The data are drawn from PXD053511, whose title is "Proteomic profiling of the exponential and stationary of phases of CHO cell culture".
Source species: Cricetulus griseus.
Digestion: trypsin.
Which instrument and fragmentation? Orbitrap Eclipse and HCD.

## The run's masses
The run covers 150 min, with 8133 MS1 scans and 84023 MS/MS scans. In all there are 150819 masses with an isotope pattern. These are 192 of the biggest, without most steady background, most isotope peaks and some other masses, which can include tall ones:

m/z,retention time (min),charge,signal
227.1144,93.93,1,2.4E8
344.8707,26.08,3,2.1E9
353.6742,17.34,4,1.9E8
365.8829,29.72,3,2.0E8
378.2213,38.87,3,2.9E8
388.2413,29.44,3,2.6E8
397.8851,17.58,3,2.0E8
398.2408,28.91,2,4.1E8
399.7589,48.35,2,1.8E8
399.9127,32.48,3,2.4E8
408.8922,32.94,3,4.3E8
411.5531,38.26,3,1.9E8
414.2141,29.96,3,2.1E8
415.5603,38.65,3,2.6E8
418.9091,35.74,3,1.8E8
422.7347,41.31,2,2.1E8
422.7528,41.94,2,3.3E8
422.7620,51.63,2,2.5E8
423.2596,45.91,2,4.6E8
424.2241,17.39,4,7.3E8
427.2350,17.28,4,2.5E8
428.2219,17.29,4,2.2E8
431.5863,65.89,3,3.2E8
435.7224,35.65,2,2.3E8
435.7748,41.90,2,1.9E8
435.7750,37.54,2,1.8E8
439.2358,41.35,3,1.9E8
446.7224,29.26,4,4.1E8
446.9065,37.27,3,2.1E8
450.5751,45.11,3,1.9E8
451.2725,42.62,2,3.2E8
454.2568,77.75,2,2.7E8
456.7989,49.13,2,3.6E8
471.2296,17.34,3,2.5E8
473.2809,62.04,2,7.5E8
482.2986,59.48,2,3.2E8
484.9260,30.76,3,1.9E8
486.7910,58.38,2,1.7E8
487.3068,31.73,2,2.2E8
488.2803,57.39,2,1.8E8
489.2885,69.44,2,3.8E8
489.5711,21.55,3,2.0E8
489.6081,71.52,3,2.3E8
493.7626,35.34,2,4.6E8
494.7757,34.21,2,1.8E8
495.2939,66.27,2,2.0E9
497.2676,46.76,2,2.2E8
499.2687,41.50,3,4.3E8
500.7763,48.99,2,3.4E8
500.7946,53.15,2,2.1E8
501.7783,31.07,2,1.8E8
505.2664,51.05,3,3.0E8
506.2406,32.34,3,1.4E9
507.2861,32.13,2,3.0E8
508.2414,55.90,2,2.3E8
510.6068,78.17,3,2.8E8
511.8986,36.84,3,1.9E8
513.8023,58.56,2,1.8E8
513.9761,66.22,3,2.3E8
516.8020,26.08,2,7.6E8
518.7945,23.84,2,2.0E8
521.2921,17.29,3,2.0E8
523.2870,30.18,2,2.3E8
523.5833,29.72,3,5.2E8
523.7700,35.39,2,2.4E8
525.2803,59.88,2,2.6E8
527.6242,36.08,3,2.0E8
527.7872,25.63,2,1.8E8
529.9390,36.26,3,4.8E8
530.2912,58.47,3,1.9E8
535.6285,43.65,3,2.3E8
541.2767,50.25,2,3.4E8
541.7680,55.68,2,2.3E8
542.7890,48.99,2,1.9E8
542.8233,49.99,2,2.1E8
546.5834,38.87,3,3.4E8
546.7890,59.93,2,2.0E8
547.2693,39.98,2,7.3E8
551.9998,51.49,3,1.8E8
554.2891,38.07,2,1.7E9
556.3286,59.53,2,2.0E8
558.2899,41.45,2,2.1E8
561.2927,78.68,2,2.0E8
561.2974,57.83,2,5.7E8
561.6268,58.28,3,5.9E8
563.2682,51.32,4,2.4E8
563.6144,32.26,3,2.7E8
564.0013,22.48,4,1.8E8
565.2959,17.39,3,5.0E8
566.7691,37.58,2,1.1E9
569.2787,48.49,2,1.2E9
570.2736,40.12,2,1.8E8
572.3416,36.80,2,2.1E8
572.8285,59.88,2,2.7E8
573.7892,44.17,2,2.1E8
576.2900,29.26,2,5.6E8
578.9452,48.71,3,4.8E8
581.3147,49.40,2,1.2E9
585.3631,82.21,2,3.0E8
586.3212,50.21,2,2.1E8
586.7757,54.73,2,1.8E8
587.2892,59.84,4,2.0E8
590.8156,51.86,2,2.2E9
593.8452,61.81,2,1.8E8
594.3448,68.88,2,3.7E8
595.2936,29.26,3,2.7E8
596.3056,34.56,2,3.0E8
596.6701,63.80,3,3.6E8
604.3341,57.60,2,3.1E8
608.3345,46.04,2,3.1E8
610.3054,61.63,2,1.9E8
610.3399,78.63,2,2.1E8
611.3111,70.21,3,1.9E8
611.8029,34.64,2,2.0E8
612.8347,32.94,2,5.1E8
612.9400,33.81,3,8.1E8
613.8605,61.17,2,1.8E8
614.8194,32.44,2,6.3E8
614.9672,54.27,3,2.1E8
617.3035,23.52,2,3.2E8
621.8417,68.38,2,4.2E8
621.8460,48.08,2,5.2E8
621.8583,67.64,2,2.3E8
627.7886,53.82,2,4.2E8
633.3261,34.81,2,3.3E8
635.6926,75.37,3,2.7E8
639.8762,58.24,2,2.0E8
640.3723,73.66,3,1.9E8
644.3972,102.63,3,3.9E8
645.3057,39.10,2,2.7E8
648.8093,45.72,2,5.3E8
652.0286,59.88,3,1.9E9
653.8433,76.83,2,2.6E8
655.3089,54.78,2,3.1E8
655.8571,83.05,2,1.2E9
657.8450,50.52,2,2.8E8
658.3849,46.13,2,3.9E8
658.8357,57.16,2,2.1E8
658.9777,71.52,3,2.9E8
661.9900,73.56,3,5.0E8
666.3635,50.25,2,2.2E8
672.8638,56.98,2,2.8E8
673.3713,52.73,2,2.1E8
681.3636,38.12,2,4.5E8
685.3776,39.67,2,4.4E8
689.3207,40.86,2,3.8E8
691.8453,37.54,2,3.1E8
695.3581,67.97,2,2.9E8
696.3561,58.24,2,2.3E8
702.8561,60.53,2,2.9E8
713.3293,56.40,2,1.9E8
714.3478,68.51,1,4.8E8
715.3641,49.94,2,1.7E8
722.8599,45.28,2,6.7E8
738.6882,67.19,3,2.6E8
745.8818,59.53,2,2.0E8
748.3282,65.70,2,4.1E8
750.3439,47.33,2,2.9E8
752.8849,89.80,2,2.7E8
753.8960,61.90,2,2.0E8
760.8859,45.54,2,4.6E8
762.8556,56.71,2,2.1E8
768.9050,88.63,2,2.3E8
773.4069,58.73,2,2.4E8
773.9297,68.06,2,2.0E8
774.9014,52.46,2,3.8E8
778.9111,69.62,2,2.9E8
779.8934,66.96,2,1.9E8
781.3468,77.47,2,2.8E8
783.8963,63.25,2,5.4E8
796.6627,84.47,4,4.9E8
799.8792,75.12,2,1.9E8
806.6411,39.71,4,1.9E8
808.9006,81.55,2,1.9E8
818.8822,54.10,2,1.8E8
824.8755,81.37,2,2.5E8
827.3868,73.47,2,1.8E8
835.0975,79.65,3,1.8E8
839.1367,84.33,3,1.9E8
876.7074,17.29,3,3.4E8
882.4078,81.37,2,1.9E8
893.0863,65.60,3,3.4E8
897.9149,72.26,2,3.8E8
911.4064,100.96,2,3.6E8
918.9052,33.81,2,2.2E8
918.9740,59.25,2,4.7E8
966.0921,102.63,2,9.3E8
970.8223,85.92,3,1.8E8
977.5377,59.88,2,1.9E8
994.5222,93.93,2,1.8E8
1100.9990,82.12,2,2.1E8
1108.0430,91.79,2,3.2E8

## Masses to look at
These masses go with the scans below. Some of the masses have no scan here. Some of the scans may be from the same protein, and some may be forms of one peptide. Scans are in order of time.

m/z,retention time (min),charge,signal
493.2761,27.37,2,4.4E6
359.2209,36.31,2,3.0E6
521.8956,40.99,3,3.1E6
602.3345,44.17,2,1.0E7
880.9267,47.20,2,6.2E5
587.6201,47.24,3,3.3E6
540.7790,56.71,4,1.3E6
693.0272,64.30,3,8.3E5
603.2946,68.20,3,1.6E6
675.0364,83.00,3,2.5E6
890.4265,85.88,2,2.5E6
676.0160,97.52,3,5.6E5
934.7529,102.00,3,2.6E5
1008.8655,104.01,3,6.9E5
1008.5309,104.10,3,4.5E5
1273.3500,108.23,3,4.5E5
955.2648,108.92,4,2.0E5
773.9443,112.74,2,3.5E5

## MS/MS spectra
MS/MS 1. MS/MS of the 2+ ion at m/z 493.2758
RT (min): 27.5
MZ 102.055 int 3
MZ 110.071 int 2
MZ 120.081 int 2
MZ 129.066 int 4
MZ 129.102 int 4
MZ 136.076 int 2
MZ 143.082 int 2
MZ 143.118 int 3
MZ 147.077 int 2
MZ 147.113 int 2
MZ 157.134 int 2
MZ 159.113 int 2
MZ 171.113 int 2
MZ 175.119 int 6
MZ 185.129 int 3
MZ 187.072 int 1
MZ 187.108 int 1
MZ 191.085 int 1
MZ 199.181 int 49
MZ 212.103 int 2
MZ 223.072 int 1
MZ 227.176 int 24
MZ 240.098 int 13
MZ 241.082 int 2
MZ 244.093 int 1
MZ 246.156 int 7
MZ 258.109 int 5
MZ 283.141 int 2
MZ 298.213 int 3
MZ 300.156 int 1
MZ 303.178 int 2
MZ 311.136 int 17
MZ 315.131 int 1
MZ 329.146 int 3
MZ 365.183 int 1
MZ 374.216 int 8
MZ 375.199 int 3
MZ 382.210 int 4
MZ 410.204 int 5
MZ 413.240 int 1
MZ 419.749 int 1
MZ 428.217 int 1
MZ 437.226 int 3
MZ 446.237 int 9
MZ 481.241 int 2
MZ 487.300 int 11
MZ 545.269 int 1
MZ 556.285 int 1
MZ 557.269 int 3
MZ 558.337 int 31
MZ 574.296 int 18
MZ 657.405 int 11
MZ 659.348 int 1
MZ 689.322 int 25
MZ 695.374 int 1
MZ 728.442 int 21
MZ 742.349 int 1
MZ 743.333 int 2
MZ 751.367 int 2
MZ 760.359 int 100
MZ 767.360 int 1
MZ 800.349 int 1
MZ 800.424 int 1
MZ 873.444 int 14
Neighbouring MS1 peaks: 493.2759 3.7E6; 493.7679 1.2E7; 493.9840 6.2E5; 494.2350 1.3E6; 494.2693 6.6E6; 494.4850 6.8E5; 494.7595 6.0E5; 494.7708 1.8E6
Suggested sequence: EQAVALAQR
Est. probability: 0.99
Could also be: n/a
Source protein: Succinate--CoA ligase [ADP-forming] subunit beta, mitochondrial (Sucla2, A0A3L7GQL3)
Peak labels: a(1) (102.055) | y(1) (175.119) | b(2)-H2O (240.098) | b(2)-NH3 (241.082) | b(2) (258.109) | y(2) (303.178) | b(3)-H2O (311.136) | b(3) (329.146) | y(3) (374.216) | b(4)-H2O (410.204) | b(4) (428.217) | b(5)-H2O (481.241) | y(4) (487.300) | y(5) (558.337) | y(6) (657.405) | y(7) (728.442)
Likely also present: LLADQAEAR [z=2] - b(2) (227.176) | y(2) (246.156) | b(3) (298.213) | y(3) (375.199) | b(4) (413.240) | y(4) (446.237) | y(5) (574.296) | y(6) (689.322) | y(7) (760.359) | y(8) (873.444)

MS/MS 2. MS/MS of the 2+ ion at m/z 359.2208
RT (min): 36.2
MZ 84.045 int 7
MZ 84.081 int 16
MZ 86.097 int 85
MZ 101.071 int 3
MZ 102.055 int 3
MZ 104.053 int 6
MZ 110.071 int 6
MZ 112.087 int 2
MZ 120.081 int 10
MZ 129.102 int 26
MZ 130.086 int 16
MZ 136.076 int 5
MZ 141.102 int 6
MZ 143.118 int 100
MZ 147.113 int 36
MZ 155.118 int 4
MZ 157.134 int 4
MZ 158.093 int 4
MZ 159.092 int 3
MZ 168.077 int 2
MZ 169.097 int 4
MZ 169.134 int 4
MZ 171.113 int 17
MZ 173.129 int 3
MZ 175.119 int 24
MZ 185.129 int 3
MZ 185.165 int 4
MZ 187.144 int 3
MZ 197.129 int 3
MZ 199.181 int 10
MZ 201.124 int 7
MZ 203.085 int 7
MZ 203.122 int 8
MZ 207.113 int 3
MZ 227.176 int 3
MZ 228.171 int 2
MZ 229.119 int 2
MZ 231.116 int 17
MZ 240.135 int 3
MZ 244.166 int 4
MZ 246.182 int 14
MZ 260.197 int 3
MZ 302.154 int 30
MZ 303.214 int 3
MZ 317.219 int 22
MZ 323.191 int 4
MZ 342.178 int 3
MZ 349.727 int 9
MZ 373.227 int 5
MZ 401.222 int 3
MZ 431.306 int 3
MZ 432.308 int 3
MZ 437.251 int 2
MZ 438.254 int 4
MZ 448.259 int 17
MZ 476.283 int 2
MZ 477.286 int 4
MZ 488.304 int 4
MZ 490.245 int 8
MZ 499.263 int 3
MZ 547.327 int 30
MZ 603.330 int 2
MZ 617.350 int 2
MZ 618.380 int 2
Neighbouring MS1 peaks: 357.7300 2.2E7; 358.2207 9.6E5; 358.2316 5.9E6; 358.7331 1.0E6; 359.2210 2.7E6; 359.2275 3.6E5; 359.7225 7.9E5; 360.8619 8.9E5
Suggested sequence: GIVMAVK
Est. probability: 0.95
Could also be: n/a
Source protein: Succinate--CoA ligase [ADP-forming] subunit beta, mitochondrial (Sucla2, A0A3L7GQL3)
Peak labels: Imm-K-NH3 (84.081) | Imm-L/I (86.097) | Imm-M (104.053) | y(1)-H2O (129.102) | y(1)-NH3 (130.086) | a(2) (143.118) | y(1) (147.113) | b(2) (171.113) | int. MA (203.085) | int. VM-CO (203.122) | y(2)-H2O (228.171) | int. VM (231.116) | y(2) (246.182) | int. VMA (302.154) | y(3) (317.219) | a(4) (373.227) | b(4) (401.222) | y(4) (448.259) | y(5) (547.327)

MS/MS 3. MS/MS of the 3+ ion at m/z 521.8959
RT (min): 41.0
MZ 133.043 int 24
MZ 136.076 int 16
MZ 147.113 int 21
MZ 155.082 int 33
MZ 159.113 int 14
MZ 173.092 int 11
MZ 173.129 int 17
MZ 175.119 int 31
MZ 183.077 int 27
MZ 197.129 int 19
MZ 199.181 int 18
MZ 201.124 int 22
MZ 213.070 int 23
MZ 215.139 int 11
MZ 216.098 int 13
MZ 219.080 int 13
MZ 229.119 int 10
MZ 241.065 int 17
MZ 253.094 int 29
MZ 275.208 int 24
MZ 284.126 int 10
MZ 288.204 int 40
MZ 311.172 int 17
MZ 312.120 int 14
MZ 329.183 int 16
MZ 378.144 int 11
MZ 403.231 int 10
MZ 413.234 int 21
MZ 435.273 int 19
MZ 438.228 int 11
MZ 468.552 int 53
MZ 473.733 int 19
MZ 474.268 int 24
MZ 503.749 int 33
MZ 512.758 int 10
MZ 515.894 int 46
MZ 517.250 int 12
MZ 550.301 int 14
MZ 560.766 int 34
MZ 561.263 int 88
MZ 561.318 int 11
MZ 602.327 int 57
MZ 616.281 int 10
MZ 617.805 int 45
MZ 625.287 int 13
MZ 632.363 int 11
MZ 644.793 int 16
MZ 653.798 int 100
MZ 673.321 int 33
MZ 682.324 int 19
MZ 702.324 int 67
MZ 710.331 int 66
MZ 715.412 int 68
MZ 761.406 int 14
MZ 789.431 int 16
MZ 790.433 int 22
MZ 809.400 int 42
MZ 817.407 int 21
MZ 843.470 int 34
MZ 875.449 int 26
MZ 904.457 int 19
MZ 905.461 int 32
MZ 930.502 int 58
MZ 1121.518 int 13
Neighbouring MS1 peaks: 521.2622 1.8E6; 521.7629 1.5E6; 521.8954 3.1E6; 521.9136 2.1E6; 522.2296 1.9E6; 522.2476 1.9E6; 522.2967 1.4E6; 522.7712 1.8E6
Suggested sequence: C(+57.02)PGESSHVC(+57.02)DFIR
Est. probability: 0.99
Could also be: n/a
Source protein: Palmitoyl-protein thioesterase 1 (Ppt1, G3HN89)
Peak labels: a(1) (133.043) | y(1) (175.119) | int. PGE (284.126) | y(2) (288.204) | b(7) 2+ (378.144) | y(3) (435.273) | y(12) 3+ (468.552) | y(7) 2+ (473.733) | parent-H2O 3+ (515.894) | y(8) 2+ (517.250) | y(4) (550.301) | y(9) 2+ (560.766) | y(10)-H2O 2+ (616.281) | y(10) 2+ (625.287) | y(11)-H2O 2+ (644.793) | y(11) 2+ (653.798) | y(12) 2+ (702.324) | y(5) (710.331) | y(6) (809.400)
Likely also present: ISQLQADLR [z=2] - b(2) (201.124) | b(3) (329.183) | y(3) (403.231) | y(4) (474.268) | y(5) (602.327) | y(6) (715.412) | y(7) (843.470) | y(8) (930.502)

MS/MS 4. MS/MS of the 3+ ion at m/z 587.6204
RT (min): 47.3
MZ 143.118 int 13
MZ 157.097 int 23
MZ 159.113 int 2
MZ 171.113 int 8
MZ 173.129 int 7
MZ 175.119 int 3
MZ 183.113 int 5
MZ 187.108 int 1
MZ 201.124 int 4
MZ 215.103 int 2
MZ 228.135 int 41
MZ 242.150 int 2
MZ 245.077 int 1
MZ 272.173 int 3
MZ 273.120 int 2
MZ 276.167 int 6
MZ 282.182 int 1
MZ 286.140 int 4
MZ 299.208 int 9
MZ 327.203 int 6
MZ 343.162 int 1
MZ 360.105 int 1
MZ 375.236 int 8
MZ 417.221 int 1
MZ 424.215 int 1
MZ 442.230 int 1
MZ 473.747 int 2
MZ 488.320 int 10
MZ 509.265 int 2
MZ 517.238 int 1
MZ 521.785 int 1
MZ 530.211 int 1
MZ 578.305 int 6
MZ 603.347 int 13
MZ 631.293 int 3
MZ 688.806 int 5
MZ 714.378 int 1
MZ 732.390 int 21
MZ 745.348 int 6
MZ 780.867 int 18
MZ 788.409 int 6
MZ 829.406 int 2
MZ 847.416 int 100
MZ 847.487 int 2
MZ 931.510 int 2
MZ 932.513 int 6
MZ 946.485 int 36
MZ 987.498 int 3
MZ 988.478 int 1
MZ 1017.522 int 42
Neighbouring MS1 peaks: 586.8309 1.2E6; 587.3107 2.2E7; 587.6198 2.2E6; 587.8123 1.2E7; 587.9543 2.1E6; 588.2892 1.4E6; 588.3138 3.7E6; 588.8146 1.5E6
Suggested sequence: SLALDIDRDTEDQNR
Est. probability: 0.90
Could also be: n/a
Source protein: BET1-like protein (H671_3g10424, A0A098KXC7)
Peak labels: a(2) (173.129) | y(1) (175.119) | b(2)-H2O (183.113) | b(2) (201.124) | y(3) (417.221) | y(8) 2+ (517.238) | y(10) 2+ (631.293) | y(11) 2+ (688.806) | y(12) 2+ (745.348) | y(13) 2+ (780.867)
Likely also present: GVAVDEDIVTR [z=2] - b(2) (157.097) | b(3) (228.135) | y(2) (276.167) | b(4) (327.203) | y(3) (375.236) | b(5) (442.230) | y(4) (488.320) | y(5) (603.347) | y(6) (732.390) | y(7) (847.416) | y(8) (946.485) | y(9) (1017.522)

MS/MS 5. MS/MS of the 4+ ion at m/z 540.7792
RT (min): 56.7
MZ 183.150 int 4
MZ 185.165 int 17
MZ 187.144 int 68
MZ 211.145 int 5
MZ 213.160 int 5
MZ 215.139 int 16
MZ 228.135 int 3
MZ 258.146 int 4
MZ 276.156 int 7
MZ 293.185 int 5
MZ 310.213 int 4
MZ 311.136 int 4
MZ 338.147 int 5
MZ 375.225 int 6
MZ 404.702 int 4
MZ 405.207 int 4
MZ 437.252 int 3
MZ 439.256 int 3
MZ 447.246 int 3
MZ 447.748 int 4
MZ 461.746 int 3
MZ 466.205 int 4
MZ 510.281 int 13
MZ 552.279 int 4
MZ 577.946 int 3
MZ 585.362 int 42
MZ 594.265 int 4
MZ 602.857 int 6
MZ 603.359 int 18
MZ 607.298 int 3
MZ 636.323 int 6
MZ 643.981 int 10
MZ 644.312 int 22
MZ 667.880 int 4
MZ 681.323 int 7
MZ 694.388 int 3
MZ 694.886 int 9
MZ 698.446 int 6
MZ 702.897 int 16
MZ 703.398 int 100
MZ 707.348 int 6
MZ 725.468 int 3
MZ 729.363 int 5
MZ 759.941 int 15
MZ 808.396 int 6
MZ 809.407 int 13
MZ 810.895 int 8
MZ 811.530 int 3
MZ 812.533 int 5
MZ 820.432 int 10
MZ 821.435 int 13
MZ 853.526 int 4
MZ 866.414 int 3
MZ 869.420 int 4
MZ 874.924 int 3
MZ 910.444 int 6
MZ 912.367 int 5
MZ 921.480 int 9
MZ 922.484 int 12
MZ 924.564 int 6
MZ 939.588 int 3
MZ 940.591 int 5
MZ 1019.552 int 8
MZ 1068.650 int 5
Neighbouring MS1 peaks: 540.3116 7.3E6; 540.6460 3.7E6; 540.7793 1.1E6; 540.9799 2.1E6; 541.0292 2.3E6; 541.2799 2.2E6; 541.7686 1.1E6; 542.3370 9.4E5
Suggested sequence: LVQAQYWHDPIKEDVYR
Est. probability: 0.99
Could also be: n/a
Source protein: Palmitoyl-protein thioesterase 1 (Ppt1, G3HN89)
Peak labels: a(2) (185.165) | b(2) (213.160) | y(6) 2+ (405.207) | y(3) (437.252) | y(8) 2+ (510.281) | y(4) (552.279) | y(14) 3+ (607.298) | y(10) 2+ (636.323) | y(5) (681.323) | y(11) 2+ (729.363) | y(12) 2+ (810.895) | y(13)-NH3 2+ (866.414) | y(13) 2+ (874.924) | y(14) 2+ (910.444) | y(8) (1019.552)
Likely also present: TLAEHQQLIPLVEK [z=3] - b(2) (215.139) | y(2) (276.156) | y(3) (375.225) | y(5) (585.362) | y(6) (698.446) | b(7) (808.396) | y(7) (811.530) | b(8) (921.480) | y(8) (939.588)

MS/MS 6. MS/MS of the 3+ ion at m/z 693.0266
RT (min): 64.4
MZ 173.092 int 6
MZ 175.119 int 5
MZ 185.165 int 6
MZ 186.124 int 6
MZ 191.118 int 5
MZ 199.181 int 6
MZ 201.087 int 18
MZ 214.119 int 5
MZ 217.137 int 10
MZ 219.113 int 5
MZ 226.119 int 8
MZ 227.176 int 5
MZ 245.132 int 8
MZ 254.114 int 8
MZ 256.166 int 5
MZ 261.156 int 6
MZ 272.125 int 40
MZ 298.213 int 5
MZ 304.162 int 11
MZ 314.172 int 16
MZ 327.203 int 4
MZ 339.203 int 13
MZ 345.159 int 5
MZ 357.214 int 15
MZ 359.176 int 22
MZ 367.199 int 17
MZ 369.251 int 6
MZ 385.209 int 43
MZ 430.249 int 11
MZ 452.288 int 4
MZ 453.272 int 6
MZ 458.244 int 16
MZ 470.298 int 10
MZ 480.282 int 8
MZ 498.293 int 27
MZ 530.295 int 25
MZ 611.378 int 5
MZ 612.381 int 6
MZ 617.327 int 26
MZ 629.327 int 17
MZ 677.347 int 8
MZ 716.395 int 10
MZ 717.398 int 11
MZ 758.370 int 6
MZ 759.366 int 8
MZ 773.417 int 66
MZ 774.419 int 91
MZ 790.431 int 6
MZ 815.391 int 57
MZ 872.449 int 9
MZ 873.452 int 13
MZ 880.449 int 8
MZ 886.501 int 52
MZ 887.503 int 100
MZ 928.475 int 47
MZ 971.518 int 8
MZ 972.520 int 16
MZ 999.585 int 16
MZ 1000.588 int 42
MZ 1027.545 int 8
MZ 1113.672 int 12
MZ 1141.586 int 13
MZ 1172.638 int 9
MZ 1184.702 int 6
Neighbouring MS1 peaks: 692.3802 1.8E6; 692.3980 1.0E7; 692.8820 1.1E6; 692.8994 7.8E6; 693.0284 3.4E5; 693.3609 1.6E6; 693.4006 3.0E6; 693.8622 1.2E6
Suggested sequence: no confident match
Several fragments fit a peptide of similar m/z: EAALILGVSPTANK [z=2] - b(2) (201.087) | y(2) (261.156) | b(3) (272.125) | b(4) (385.209) | b(5) (498.293) | y(5) (530.295) | b(6) (611.378) | y(6) (617.327) | y(7) (716.395) | y(8) (773.417) | y(9) (886.501) | y(10) (999.585)

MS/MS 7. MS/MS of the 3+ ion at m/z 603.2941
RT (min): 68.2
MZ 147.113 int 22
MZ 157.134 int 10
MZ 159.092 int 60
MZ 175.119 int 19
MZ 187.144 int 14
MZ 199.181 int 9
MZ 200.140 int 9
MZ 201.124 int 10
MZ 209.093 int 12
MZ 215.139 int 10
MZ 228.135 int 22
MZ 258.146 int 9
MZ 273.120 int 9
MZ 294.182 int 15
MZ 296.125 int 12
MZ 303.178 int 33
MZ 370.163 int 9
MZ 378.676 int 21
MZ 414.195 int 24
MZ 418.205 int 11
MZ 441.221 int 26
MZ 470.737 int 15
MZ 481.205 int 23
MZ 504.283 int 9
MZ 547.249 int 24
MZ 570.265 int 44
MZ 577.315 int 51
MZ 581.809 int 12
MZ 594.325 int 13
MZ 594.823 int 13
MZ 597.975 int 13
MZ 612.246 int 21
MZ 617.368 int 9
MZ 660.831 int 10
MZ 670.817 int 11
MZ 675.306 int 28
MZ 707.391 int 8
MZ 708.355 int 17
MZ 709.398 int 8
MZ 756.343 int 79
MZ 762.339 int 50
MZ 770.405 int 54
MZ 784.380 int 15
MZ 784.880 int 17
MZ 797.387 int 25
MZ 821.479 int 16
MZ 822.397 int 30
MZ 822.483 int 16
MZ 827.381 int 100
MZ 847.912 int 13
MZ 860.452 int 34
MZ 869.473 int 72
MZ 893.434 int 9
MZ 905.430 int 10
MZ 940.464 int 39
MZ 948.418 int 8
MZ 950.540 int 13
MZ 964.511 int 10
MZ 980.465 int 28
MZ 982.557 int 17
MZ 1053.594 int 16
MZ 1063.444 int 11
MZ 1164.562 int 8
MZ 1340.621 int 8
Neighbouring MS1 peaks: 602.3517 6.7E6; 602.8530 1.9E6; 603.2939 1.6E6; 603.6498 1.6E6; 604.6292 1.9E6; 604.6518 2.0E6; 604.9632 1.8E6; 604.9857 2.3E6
Suggested sequence: KIFDLQDWSQEDQR
Est. probability: 0.99
Could also be: n/a
Source protein: Succinate--CoA ligase [ADP-forming] subunit beta, mitochondrial (Sucla2, A0A3L7GQL3)
Peak labels: Imm-W (159.092) | y(1) (175.119) | y(2) (303.178) | y(3) (418.205) | b(4) (504.283) | y(4) (547.249) | b(5) (617.368) | y(5) (675.306) | y(6) (762.339) | b(7) (860.452) | y(7) (948.418) | y(8) (1063.444)

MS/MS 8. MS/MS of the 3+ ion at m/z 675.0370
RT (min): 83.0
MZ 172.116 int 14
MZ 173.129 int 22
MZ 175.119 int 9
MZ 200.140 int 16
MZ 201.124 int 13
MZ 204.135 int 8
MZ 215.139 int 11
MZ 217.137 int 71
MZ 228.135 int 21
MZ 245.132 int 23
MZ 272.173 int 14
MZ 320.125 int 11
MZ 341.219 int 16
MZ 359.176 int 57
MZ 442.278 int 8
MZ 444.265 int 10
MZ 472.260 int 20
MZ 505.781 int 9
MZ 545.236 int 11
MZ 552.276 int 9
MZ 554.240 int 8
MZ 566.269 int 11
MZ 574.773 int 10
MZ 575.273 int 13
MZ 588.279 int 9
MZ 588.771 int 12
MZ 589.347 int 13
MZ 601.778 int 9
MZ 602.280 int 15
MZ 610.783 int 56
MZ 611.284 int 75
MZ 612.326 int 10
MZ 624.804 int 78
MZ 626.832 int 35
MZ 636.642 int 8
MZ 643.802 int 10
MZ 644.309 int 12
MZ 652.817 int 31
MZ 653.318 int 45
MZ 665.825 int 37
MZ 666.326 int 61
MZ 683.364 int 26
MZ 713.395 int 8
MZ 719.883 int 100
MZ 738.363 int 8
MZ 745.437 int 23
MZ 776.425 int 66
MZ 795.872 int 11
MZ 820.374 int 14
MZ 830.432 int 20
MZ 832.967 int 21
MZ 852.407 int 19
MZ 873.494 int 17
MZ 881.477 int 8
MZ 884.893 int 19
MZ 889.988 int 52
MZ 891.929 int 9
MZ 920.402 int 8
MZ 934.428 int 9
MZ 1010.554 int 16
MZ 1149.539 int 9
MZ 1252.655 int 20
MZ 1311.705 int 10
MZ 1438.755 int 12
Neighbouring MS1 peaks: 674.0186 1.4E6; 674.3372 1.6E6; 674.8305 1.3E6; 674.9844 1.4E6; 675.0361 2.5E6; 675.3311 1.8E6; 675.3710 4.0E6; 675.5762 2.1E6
Suggested sequence: MINLISVGGQHQGVFGLPR
Est. probability: 0.99
Could also be: n/a
Source protein: Palmitoyl-protein thioesterase 1 (Ppt1, G3HN89)
Peak labels: int. IS-CO (173.129) | y(1) (175.119) | int. IN-CO (200.140) | int. IS (201.124) | a(2) (217.137) | int. IN (228.135) | b(2) (245.132) | y(2) (272.173) | int. INL (341.219) | b(3) (359.176) | y(4) (442.278) | a(4) (444.265) | b(4) (472.260) | y(9) 2+ (505.781) | y(5) (589.347) | y(12) 2+ (626.832) | y(14) 2+ (719.883) | y(7) (745.437) | y(15) 2+ (776.425) | y(16) 2+ (832.967) | y(8) (873.494) | y(17)-NH3 2+ (881.477) | y(17) 2+ (889.988) | y(9) (1010.554) | y(12) (1252.655) | y(14) (1438.755)

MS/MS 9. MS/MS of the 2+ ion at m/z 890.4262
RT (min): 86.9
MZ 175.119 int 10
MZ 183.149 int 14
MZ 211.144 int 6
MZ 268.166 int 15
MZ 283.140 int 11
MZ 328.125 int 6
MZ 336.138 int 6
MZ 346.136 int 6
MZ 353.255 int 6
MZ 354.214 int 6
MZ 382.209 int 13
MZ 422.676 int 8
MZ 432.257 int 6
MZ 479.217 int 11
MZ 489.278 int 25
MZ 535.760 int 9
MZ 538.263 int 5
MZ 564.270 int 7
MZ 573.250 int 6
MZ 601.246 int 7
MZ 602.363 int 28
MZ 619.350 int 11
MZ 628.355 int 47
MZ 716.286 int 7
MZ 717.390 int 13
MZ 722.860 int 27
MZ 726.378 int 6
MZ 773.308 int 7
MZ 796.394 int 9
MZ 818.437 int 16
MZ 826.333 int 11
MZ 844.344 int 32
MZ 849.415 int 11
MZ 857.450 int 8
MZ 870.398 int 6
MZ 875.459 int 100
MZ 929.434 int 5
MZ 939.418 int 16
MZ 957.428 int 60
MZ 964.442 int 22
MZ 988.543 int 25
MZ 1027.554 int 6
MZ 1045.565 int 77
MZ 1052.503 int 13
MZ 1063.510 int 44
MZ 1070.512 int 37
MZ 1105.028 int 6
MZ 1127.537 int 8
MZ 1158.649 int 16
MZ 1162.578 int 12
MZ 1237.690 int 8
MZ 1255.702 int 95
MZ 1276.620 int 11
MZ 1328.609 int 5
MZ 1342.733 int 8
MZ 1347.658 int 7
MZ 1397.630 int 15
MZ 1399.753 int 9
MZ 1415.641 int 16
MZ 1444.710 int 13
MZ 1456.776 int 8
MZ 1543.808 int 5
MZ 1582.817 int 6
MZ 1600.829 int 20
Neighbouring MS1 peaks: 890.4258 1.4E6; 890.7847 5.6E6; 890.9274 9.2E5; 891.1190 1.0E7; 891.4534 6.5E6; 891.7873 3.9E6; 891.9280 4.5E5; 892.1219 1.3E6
Suggested sequence: MGFPANVVDSAAENMVK
Est. probability: 0.99
Could also be: n/a
Source protein: Succinate--CoA ligase [ADP-forming] subunit beta, mitochondrial (Sucla2, A0A3L7GQL3)
Peak labels: b(3) (336.138) | b(6)-NH3 (601.246) | y(14) 2+ (722.860) | y(15) 2+ (796.394) | y(8) (849.415) | y(9) (964.442) | y(10) (1063.510) | y(11) (1162.578) | y(12) (1276.620) | y(13) (1347.658) | y(14) (1444.710)
Likely also present: SPGGSSGGEGALIGSGGSPLGLGTDIGGSIR [z=3] - y(1) (175.119) | y(4) (432.257) | y(5) (489.278) | y(6) (602.363) | b(9) (716.286) | y(7) (717.390) | b(10) (773.308) | y(8) (818.437) | b(11) (844.344) | y(9) (875.459) | b(12) (957.428) | y(10) (988.543) | y(11) (1045.565) | b(13) (1070.512) | b(14) (1127.537) | y(12) (1158.649) | y(13) (1255.702) | b(17) (1328.609) | y(14) (1342.733) | y(15) (1399.753) | b(18) (1415.641) | y(16) (1456.776) | y(17) (1543.808) | y(18) (1600.829)

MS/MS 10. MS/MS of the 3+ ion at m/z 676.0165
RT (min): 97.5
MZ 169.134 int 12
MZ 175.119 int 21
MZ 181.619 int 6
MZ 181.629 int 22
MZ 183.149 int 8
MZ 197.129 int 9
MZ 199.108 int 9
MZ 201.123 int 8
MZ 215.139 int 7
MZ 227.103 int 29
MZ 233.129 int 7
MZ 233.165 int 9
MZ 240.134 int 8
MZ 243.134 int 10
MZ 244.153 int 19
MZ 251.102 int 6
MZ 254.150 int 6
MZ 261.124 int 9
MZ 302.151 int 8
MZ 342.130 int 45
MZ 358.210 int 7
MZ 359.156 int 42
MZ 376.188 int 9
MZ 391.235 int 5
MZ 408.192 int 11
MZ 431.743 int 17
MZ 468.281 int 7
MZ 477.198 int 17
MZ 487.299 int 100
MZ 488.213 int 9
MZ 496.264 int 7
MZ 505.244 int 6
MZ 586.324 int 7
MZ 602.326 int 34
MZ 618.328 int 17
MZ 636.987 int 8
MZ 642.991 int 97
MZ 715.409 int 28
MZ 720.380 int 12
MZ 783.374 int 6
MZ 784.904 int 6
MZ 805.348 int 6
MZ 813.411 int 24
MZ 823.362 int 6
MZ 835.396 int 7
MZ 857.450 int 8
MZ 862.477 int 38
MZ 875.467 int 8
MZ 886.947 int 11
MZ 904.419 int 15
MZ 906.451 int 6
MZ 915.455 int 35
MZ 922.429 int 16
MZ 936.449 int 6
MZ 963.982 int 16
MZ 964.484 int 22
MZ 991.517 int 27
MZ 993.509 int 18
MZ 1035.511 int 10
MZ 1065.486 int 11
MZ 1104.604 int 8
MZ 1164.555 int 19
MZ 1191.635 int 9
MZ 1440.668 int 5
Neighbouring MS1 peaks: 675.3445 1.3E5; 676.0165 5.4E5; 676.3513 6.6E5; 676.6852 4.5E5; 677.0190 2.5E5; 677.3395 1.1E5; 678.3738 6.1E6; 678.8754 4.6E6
Suggested sequence: VPGFGETFSLEFLDPSKR
Est. probability: 0.99
Could also be: n/a
Source protein: Lysosomal phospholipase A and acyltransferase (Pla2g15, G3HKV9)
Peak labels: a(2) (169.134) | y(1) (175.119) | b(2) (197.129) | int. SL (201.123) | int. LE-CO (215.139) | int. LE (243.134) | y(4) 2+ (244.153) | b(3) (254.150) | int. PGF (302.151) | y(6) 2+ (358.210) | int. FLD (376.188) | y(7) 2+ (431.743) | y(4) (487.299) | int. PGFGE (488.213) | y(8) 2+ (496.264) | y(5) (602.326) | y(17) 3+ (642.991) | y(6) (715.409) | y(12) 2+ (720.380) | y(13) 2+ (784.904) | y(14) 2+ (813.411) | b(8) (835.396) | y(7) (862.477) | y(15) 2+ (886.947) | b(9)-H2O (904.419) | y(16)-H2O 2+ (906.451) | y(16) 2+ (915.455) | b(9) (922.429) | y(17) 2+ (963.982) | y(17) 2+ iso1 (964.484) | y(8) (991.517) | b(10) (1035.511) | y(9) (1104.604) | b(11) (1164.555) | y(10) (1191.635)

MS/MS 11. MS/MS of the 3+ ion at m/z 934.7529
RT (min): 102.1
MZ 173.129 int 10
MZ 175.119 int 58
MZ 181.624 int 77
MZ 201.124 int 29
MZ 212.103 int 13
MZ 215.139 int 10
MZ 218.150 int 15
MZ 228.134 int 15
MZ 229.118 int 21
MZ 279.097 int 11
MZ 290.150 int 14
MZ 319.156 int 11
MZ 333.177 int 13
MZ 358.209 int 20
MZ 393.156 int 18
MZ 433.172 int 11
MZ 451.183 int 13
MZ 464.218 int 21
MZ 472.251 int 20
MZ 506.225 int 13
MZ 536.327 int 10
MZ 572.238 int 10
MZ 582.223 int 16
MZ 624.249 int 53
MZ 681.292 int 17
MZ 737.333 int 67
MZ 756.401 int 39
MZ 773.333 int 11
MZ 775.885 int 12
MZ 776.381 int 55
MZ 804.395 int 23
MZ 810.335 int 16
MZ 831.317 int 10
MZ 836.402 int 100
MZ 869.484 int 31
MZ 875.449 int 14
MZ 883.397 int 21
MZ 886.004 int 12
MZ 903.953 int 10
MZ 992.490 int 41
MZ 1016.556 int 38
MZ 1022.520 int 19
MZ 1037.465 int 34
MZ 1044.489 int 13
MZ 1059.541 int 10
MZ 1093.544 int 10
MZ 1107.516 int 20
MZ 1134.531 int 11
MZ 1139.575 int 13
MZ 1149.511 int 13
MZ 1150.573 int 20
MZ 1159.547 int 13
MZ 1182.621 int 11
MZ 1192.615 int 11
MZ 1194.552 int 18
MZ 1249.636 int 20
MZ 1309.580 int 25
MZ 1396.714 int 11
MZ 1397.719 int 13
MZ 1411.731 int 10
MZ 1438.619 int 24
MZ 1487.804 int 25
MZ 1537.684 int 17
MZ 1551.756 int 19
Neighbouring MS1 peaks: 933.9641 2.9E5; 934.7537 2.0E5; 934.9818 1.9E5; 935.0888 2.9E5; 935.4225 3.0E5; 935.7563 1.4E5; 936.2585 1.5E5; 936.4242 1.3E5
Suggested sequence: YDATMVEINPMVEDSDGVVLC(+57.02)MDAK
Est. probability: 0.99
Could also be: n/a
Source protein: Succinate--CoA ligase [ADP-forming] subunit beta, mitochondrial (Sucla2, A0A3L7GQL3)
Peak labels: y(2)-NH3 (201.124) | int. NP (212.103) | y(2) (218.150) | int. IN (228.134) | int. VE (229.118) | b(2) (279.097) | y(3) (333.177) | b(4)-H2O (433.172) | b(4) (451.183) | y(4) (464.218) | int. PMVED (572.238) | b(5) (582.223) | y(5) (624.249) | b(6) (681.292) | y(6) (737.333) | b(7) (810.335) | y(7) (836.402) | y(16) 2+ (883.397) | y(9) (992.490) | b(9) (1037.465) | y(10) (1107.516) | y(11) (1194.552) | y(12) (1309.580) | y(13) (1438.619) | y(14) (1537.684)

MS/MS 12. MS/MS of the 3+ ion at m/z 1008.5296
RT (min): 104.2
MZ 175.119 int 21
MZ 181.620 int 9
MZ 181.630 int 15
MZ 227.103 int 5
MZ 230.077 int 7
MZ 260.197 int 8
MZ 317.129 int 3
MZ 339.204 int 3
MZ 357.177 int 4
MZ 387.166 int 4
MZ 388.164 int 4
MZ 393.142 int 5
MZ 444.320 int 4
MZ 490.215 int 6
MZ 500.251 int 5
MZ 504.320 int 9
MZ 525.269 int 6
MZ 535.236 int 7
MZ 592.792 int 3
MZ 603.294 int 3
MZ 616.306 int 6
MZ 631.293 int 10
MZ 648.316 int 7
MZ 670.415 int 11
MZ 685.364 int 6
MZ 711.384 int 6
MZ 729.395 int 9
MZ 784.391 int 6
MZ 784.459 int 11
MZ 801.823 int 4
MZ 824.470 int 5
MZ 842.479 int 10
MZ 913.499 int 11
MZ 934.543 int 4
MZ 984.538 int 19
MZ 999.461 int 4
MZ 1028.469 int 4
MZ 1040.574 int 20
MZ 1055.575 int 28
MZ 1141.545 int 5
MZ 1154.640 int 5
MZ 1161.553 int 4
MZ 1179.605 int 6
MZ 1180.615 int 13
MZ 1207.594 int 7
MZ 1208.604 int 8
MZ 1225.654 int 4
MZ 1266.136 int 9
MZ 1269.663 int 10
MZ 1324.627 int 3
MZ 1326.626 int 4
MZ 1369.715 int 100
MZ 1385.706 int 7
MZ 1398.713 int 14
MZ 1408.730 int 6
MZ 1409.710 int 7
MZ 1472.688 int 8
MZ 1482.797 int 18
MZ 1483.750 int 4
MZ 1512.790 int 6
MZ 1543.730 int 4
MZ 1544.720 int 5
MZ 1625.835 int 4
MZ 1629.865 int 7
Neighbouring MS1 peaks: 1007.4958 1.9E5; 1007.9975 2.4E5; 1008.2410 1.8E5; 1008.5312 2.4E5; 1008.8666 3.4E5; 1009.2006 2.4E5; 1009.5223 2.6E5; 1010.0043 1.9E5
Suggested sequence: SFQGPVLIGSAQGGVNIEDVAAENPEAILK
Est. probability: 0.99
Could also be: n/a
Source protein: Succinate--CoA ligase [ADP-forming] subunit beta, mitochondrial (Sucla2, A0A3L7GQL3)
Peak labels: y(2) (260.197) | int. NIE (357.177) | y(4) (444.320) | b(6) (616.306) | y(6) (670.415) | b(7)-H2O (711.384) | b(7) (729.395) | y(7) (784.459) | b(8)-H2O (824.470) | b(8) (842.479) | y(8) (913.499) | y(9) (984.538) | y(10) (1055.575) | y(11) (1154.640) | y(12) (1269.663) | b(16) (1512.790)

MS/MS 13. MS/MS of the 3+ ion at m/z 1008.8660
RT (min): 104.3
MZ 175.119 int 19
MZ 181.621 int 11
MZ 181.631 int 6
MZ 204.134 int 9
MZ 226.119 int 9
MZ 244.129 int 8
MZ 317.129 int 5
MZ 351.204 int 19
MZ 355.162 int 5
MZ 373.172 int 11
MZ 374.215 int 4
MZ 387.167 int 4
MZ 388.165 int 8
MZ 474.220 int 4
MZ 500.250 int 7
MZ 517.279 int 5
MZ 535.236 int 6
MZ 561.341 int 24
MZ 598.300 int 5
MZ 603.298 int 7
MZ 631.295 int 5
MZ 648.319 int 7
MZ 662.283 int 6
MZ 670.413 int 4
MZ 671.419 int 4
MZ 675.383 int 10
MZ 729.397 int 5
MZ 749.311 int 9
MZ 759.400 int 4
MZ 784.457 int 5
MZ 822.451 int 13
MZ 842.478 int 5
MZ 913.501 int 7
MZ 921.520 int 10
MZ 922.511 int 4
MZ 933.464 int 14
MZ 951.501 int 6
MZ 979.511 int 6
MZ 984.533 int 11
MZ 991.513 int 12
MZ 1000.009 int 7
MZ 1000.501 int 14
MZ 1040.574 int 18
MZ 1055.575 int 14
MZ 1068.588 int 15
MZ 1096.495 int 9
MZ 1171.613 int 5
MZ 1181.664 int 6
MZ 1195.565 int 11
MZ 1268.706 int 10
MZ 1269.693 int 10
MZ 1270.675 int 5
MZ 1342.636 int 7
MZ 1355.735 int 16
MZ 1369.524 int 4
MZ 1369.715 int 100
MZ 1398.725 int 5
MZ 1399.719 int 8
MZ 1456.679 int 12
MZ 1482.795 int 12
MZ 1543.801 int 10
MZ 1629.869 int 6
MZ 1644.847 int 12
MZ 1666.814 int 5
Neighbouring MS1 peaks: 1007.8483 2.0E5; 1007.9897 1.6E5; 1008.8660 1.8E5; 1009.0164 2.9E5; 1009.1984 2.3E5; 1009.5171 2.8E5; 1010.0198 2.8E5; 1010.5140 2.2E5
Suggested sequence: SFQGPVLIGSAQGGVNIEDVAAENPEAILK selected as M+1
Est. probability: 0.90
Could also be: n/a
Source protein: Succinate--CoA ligase [ADP-forming] subunit beta, mitochondrial (Sucla2, A0A3L7GQL3)
Peak labels: b(6)-H2O (598.300) | y(6) (670.413) | y(6) iso1 (671.419) | b(7) (729.397) | y(7) (784.457) | b(8) (842.478) | y(8) (913.501) | y(9) (984.533) | y(10) (1055.575)

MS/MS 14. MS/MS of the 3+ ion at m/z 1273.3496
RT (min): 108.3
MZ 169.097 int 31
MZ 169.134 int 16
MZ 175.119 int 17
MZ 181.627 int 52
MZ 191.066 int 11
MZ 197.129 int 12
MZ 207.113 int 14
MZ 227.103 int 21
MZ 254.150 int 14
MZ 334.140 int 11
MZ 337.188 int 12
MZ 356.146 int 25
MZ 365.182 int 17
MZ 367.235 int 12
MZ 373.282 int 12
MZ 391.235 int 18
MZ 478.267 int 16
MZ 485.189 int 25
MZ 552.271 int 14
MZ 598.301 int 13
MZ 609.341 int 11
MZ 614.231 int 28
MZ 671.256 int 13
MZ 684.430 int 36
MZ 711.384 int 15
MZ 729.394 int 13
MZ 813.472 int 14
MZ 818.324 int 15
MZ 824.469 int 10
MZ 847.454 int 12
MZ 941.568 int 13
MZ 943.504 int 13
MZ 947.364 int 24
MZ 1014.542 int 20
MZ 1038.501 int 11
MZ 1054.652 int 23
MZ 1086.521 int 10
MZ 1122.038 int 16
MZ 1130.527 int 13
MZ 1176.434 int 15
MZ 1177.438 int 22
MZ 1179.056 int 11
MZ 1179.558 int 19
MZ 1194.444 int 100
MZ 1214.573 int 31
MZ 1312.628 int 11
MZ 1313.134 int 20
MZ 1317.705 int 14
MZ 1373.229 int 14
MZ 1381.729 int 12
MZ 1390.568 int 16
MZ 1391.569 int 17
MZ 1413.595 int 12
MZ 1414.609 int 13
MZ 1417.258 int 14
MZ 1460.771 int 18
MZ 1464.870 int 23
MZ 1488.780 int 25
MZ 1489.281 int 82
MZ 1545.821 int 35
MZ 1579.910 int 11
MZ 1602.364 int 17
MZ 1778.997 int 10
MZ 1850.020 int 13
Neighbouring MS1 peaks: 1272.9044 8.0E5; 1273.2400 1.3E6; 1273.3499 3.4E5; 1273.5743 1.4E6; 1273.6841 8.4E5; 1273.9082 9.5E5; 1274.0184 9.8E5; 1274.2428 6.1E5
Relative to scan 12, the neutral mass is about 794.46 Da heavier. Recurring here: that scan's b(7). Shifted by that mass: scan 12's y(2) to 1054.652 (y(9) here), y(6) to 1464.870 (y(13) here), y(9) to 1778.997 (y(16) here), y(10) to 1850.020 (y(17) here).
Suggested sequence: SFQGPVLIGSAQGGVNIEDVAAENPEAILKEPVDIIK
Est. probability: 0.90
Could also be: n/a
Source protein: Succinate--CoA ligase [ADP-forming] subunit beta, mitochondrial (Sucla2, A0A3L7GQL3)
Peak labels: a(2) (207.113) | y(3) (373.282) | b(6)-H2O (598.301) | y(6) (684.430) | b(7)-H2O (711.384) | b(7) (729.394) | y(7) (813.472) | b(8)-H2O (824.469) | y(8) (941.568) | y(9) (1054.652) | y(13) (1464.870) | y(29) 2+ (1488.780) | y(29) 2+ iso1 (1489.281) | y(16) (1778.997) | y(17) (1850.020)
Likely also present: APPPVFYNKPPEIDITC(+57.02)WDADPVPEEEEGFEGGD [z=3] - b(2) (169.097) | y(2) (191.066) | b(6) (609.341) | b(9) (1014.542) | y(11) (1194.444) | y(13) (1390.568)

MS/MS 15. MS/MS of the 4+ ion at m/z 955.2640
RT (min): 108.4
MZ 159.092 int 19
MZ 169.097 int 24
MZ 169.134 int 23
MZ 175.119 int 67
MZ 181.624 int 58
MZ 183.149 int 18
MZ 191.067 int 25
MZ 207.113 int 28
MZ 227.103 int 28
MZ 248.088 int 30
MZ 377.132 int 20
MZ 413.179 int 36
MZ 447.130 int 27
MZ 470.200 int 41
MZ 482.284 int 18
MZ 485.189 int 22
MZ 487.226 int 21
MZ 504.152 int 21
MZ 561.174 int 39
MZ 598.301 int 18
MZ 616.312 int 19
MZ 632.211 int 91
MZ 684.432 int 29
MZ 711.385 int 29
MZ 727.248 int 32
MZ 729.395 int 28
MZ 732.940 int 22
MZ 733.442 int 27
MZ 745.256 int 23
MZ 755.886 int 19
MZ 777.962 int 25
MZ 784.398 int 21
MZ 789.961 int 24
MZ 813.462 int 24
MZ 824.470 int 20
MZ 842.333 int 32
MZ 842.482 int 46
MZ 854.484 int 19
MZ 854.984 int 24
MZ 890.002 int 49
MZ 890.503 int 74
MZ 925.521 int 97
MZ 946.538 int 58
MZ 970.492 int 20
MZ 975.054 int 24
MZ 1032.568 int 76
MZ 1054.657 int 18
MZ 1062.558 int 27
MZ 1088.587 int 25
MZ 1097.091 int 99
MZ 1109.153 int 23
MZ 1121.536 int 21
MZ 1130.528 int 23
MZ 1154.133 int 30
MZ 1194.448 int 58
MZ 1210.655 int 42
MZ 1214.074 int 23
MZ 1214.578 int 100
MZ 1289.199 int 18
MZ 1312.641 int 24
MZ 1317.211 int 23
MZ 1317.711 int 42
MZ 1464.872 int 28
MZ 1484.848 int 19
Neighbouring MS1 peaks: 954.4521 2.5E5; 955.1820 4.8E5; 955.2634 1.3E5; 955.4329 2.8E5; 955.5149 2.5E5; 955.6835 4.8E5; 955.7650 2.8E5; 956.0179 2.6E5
Same neutral mass as scan 14, in a different charge state and at about the same time. Shared peaks include that scan's b(7), y(6), y(9) and y(13).
Suggested sequence: SFQGPVLIGSAQGGVNIEDVAAENPEAILKEPVDIIK
Est. probability: 0.90
Could also be: n/a
Source protein: Succinate--CoA ligase [ADP-forming] subunit beta, mitochondrial (Sucla2, A0A3L7GQL3)
Peak labels: a(2) (207.113) | b(6)-H2O (598.301) | b(6) (616.312) | y(6) (684.432) | b(7)-H2O (711.385) | b(7) (729.395) | y(13) 2+ (732.940) | y(13) 2+ iso1 (733.442) | y(14) 2+ (789.961) | b(8)-H2O (824.470) | b(8) (842.482) | y(15) 2+ (854.484) | y(15) 2+ iso1 (854.984) | y(16) 2+ (890.002) | y(16) 2+ iso1 (890.503) | y(17) 2+ (925.521) | y(18) 2+ (975.054) | y(19) 2+ (1032.568) | y(9) (1054.657) | y(20)-NH3 2+ (1088.587) | y(20) 2+ (1097.091) | y(22) 2+ (1210.655) | y(25) 2+ (1317.211) | y(25) 2+ iso1 (1317.711) | y(13) (1464.872)

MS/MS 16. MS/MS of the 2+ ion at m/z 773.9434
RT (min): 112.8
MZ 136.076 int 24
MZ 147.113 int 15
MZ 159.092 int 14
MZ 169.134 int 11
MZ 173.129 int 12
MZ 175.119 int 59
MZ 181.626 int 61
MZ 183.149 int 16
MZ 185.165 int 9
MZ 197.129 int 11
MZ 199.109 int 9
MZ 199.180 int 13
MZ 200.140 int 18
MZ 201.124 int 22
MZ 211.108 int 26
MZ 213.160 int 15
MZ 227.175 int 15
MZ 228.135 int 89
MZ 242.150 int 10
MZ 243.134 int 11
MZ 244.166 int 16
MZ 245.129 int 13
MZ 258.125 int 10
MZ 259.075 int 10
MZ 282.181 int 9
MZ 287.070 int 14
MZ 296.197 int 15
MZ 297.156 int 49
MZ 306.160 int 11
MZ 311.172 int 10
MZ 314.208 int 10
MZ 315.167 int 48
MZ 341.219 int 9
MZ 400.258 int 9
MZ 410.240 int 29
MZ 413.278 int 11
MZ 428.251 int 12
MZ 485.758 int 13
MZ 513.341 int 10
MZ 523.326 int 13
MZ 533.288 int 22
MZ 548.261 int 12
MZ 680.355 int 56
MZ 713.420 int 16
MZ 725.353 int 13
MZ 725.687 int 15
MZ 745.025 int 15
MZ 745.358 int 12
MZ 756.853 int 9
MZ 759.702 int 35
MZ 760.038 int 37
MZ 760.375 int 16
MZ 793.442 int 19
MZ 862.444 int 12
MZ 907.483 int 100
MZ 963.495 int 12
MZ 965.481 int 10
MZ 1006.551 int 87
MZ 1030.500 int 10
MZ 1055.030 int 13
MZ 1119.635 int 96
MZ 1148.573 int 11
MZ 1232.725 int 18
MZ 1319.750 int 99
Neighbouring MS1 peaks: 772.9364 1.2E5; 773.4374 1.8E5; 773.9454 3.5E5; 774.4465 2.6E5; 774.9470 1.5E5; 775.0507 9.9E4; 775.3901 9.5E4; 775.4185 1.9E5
Suggested sequence: VQSILVNIFGGIMR
Est. probability: 0.99
Could also be: n/a
Source protein: Succinate--CoA ligase [ADP-forming] subunit beta, mitochondrial (Sucla2, A0A3L7GQL3)
Peak labels: int. SI-CO (173.129) | y(1) (175.119) | int. LV-CO (185.165) | int. IL-CO (199.180) | a(2) (200.140) | int. SI (201.124) | b(2)-NH3 (211.108) | int. LV (213.160) | int. IL (227.175) | b(2) (228.135) | int. SIL-H2O (296.197) | b(3)-H2O (297.156) | y(2) (306.160) | int. SIL (314.208) | b(3) (315.167) | a(4) (400.258) | b(4)-H2O (410.240) | int. SILV (413.278) | b(4) (428.251) | b(5)-H2O (523.326) | y(5) (533.288) | y(6) (680.355) | y(7) (793.442) | y(8) (907.483) | y(9) (1006.551) | y(10) (1119.635) | y(11) (1232.725) | y(12) (1319.750)

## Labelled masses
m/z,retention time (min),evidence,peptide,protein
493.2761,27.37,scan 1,EQAVALAQR,Sucla2
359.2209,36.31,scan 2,GIVMAVK,Sucla2
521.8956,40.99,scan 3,C(+57.02)PGESSHVC(+57.02)DFIR,Ppt1
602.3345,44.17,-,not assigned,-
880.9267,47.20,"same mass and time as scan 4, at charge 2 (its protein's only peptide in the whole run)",SLALDIDRDTEDQNR,BET1-like protein (A0A098KXC7) (rests on one peptide)
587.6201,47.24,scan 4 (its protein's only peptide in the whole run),SLALDIDRDTEDQNR,BET1-like protein (A0A098KXC7) (rests on one peptide)
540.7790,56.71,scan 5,LVQAQYWHDPIKEDVYR,Ppt1
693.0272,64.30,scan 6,not assigned,-
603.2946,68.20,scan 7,KIFDLQDWSQEDQR,Sucla2
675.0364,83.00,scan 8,MINLISVGGQHQGVFGLPR,Ppt1
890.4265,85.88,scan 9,MGFPANVVDSAAENMVK,Sucla2
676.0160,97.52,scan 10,VPGFGETFSLEFLDPSKR,Pla2g15
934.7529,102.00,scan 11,YDATMVEINPMVEDSDGVVLC(+57.02)MDAK,Sucla2
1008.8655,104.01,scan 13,SFQGPVLIGSAQGGVNIEDVAAENPEAILK selected as M+1,Sucla2
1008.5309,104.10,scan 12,SFQGPVLIGSAQGGVNIEDVAAENPEAILK,Sucla2
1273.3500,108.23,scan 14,SFQGPVLIGSAQGGVNIEDVAAENPEAILKEPVDIIK,Sucla2
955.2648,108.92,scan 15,SFQGPVLIGSAQGGVNIEDVAAENPEAILKEPVDIIK,Sucla2
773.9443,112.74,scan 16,VQSILVNIFGGIMR,Sucla2

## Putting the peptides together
- Scans 1, 2, 7, 9, 11, 12, 13, 14, 15 and 16: 8 peptides of Succinate--CoA ligase [ADP-forming] subunit beta, mitochondrial (Sucla2, A0A3L7GQL3). These scans cover residues 176-212, 217-242, 250-274, 287-300, 370-383 and 390-396 of its 463 residues.
- Scans 3, 5 and 8: 3 peptides of Palmitoyl-protein thioesterase 1 (Ppt1, G3HN89). These scans cover residues 133-164 and 180-196 of its 306 residues.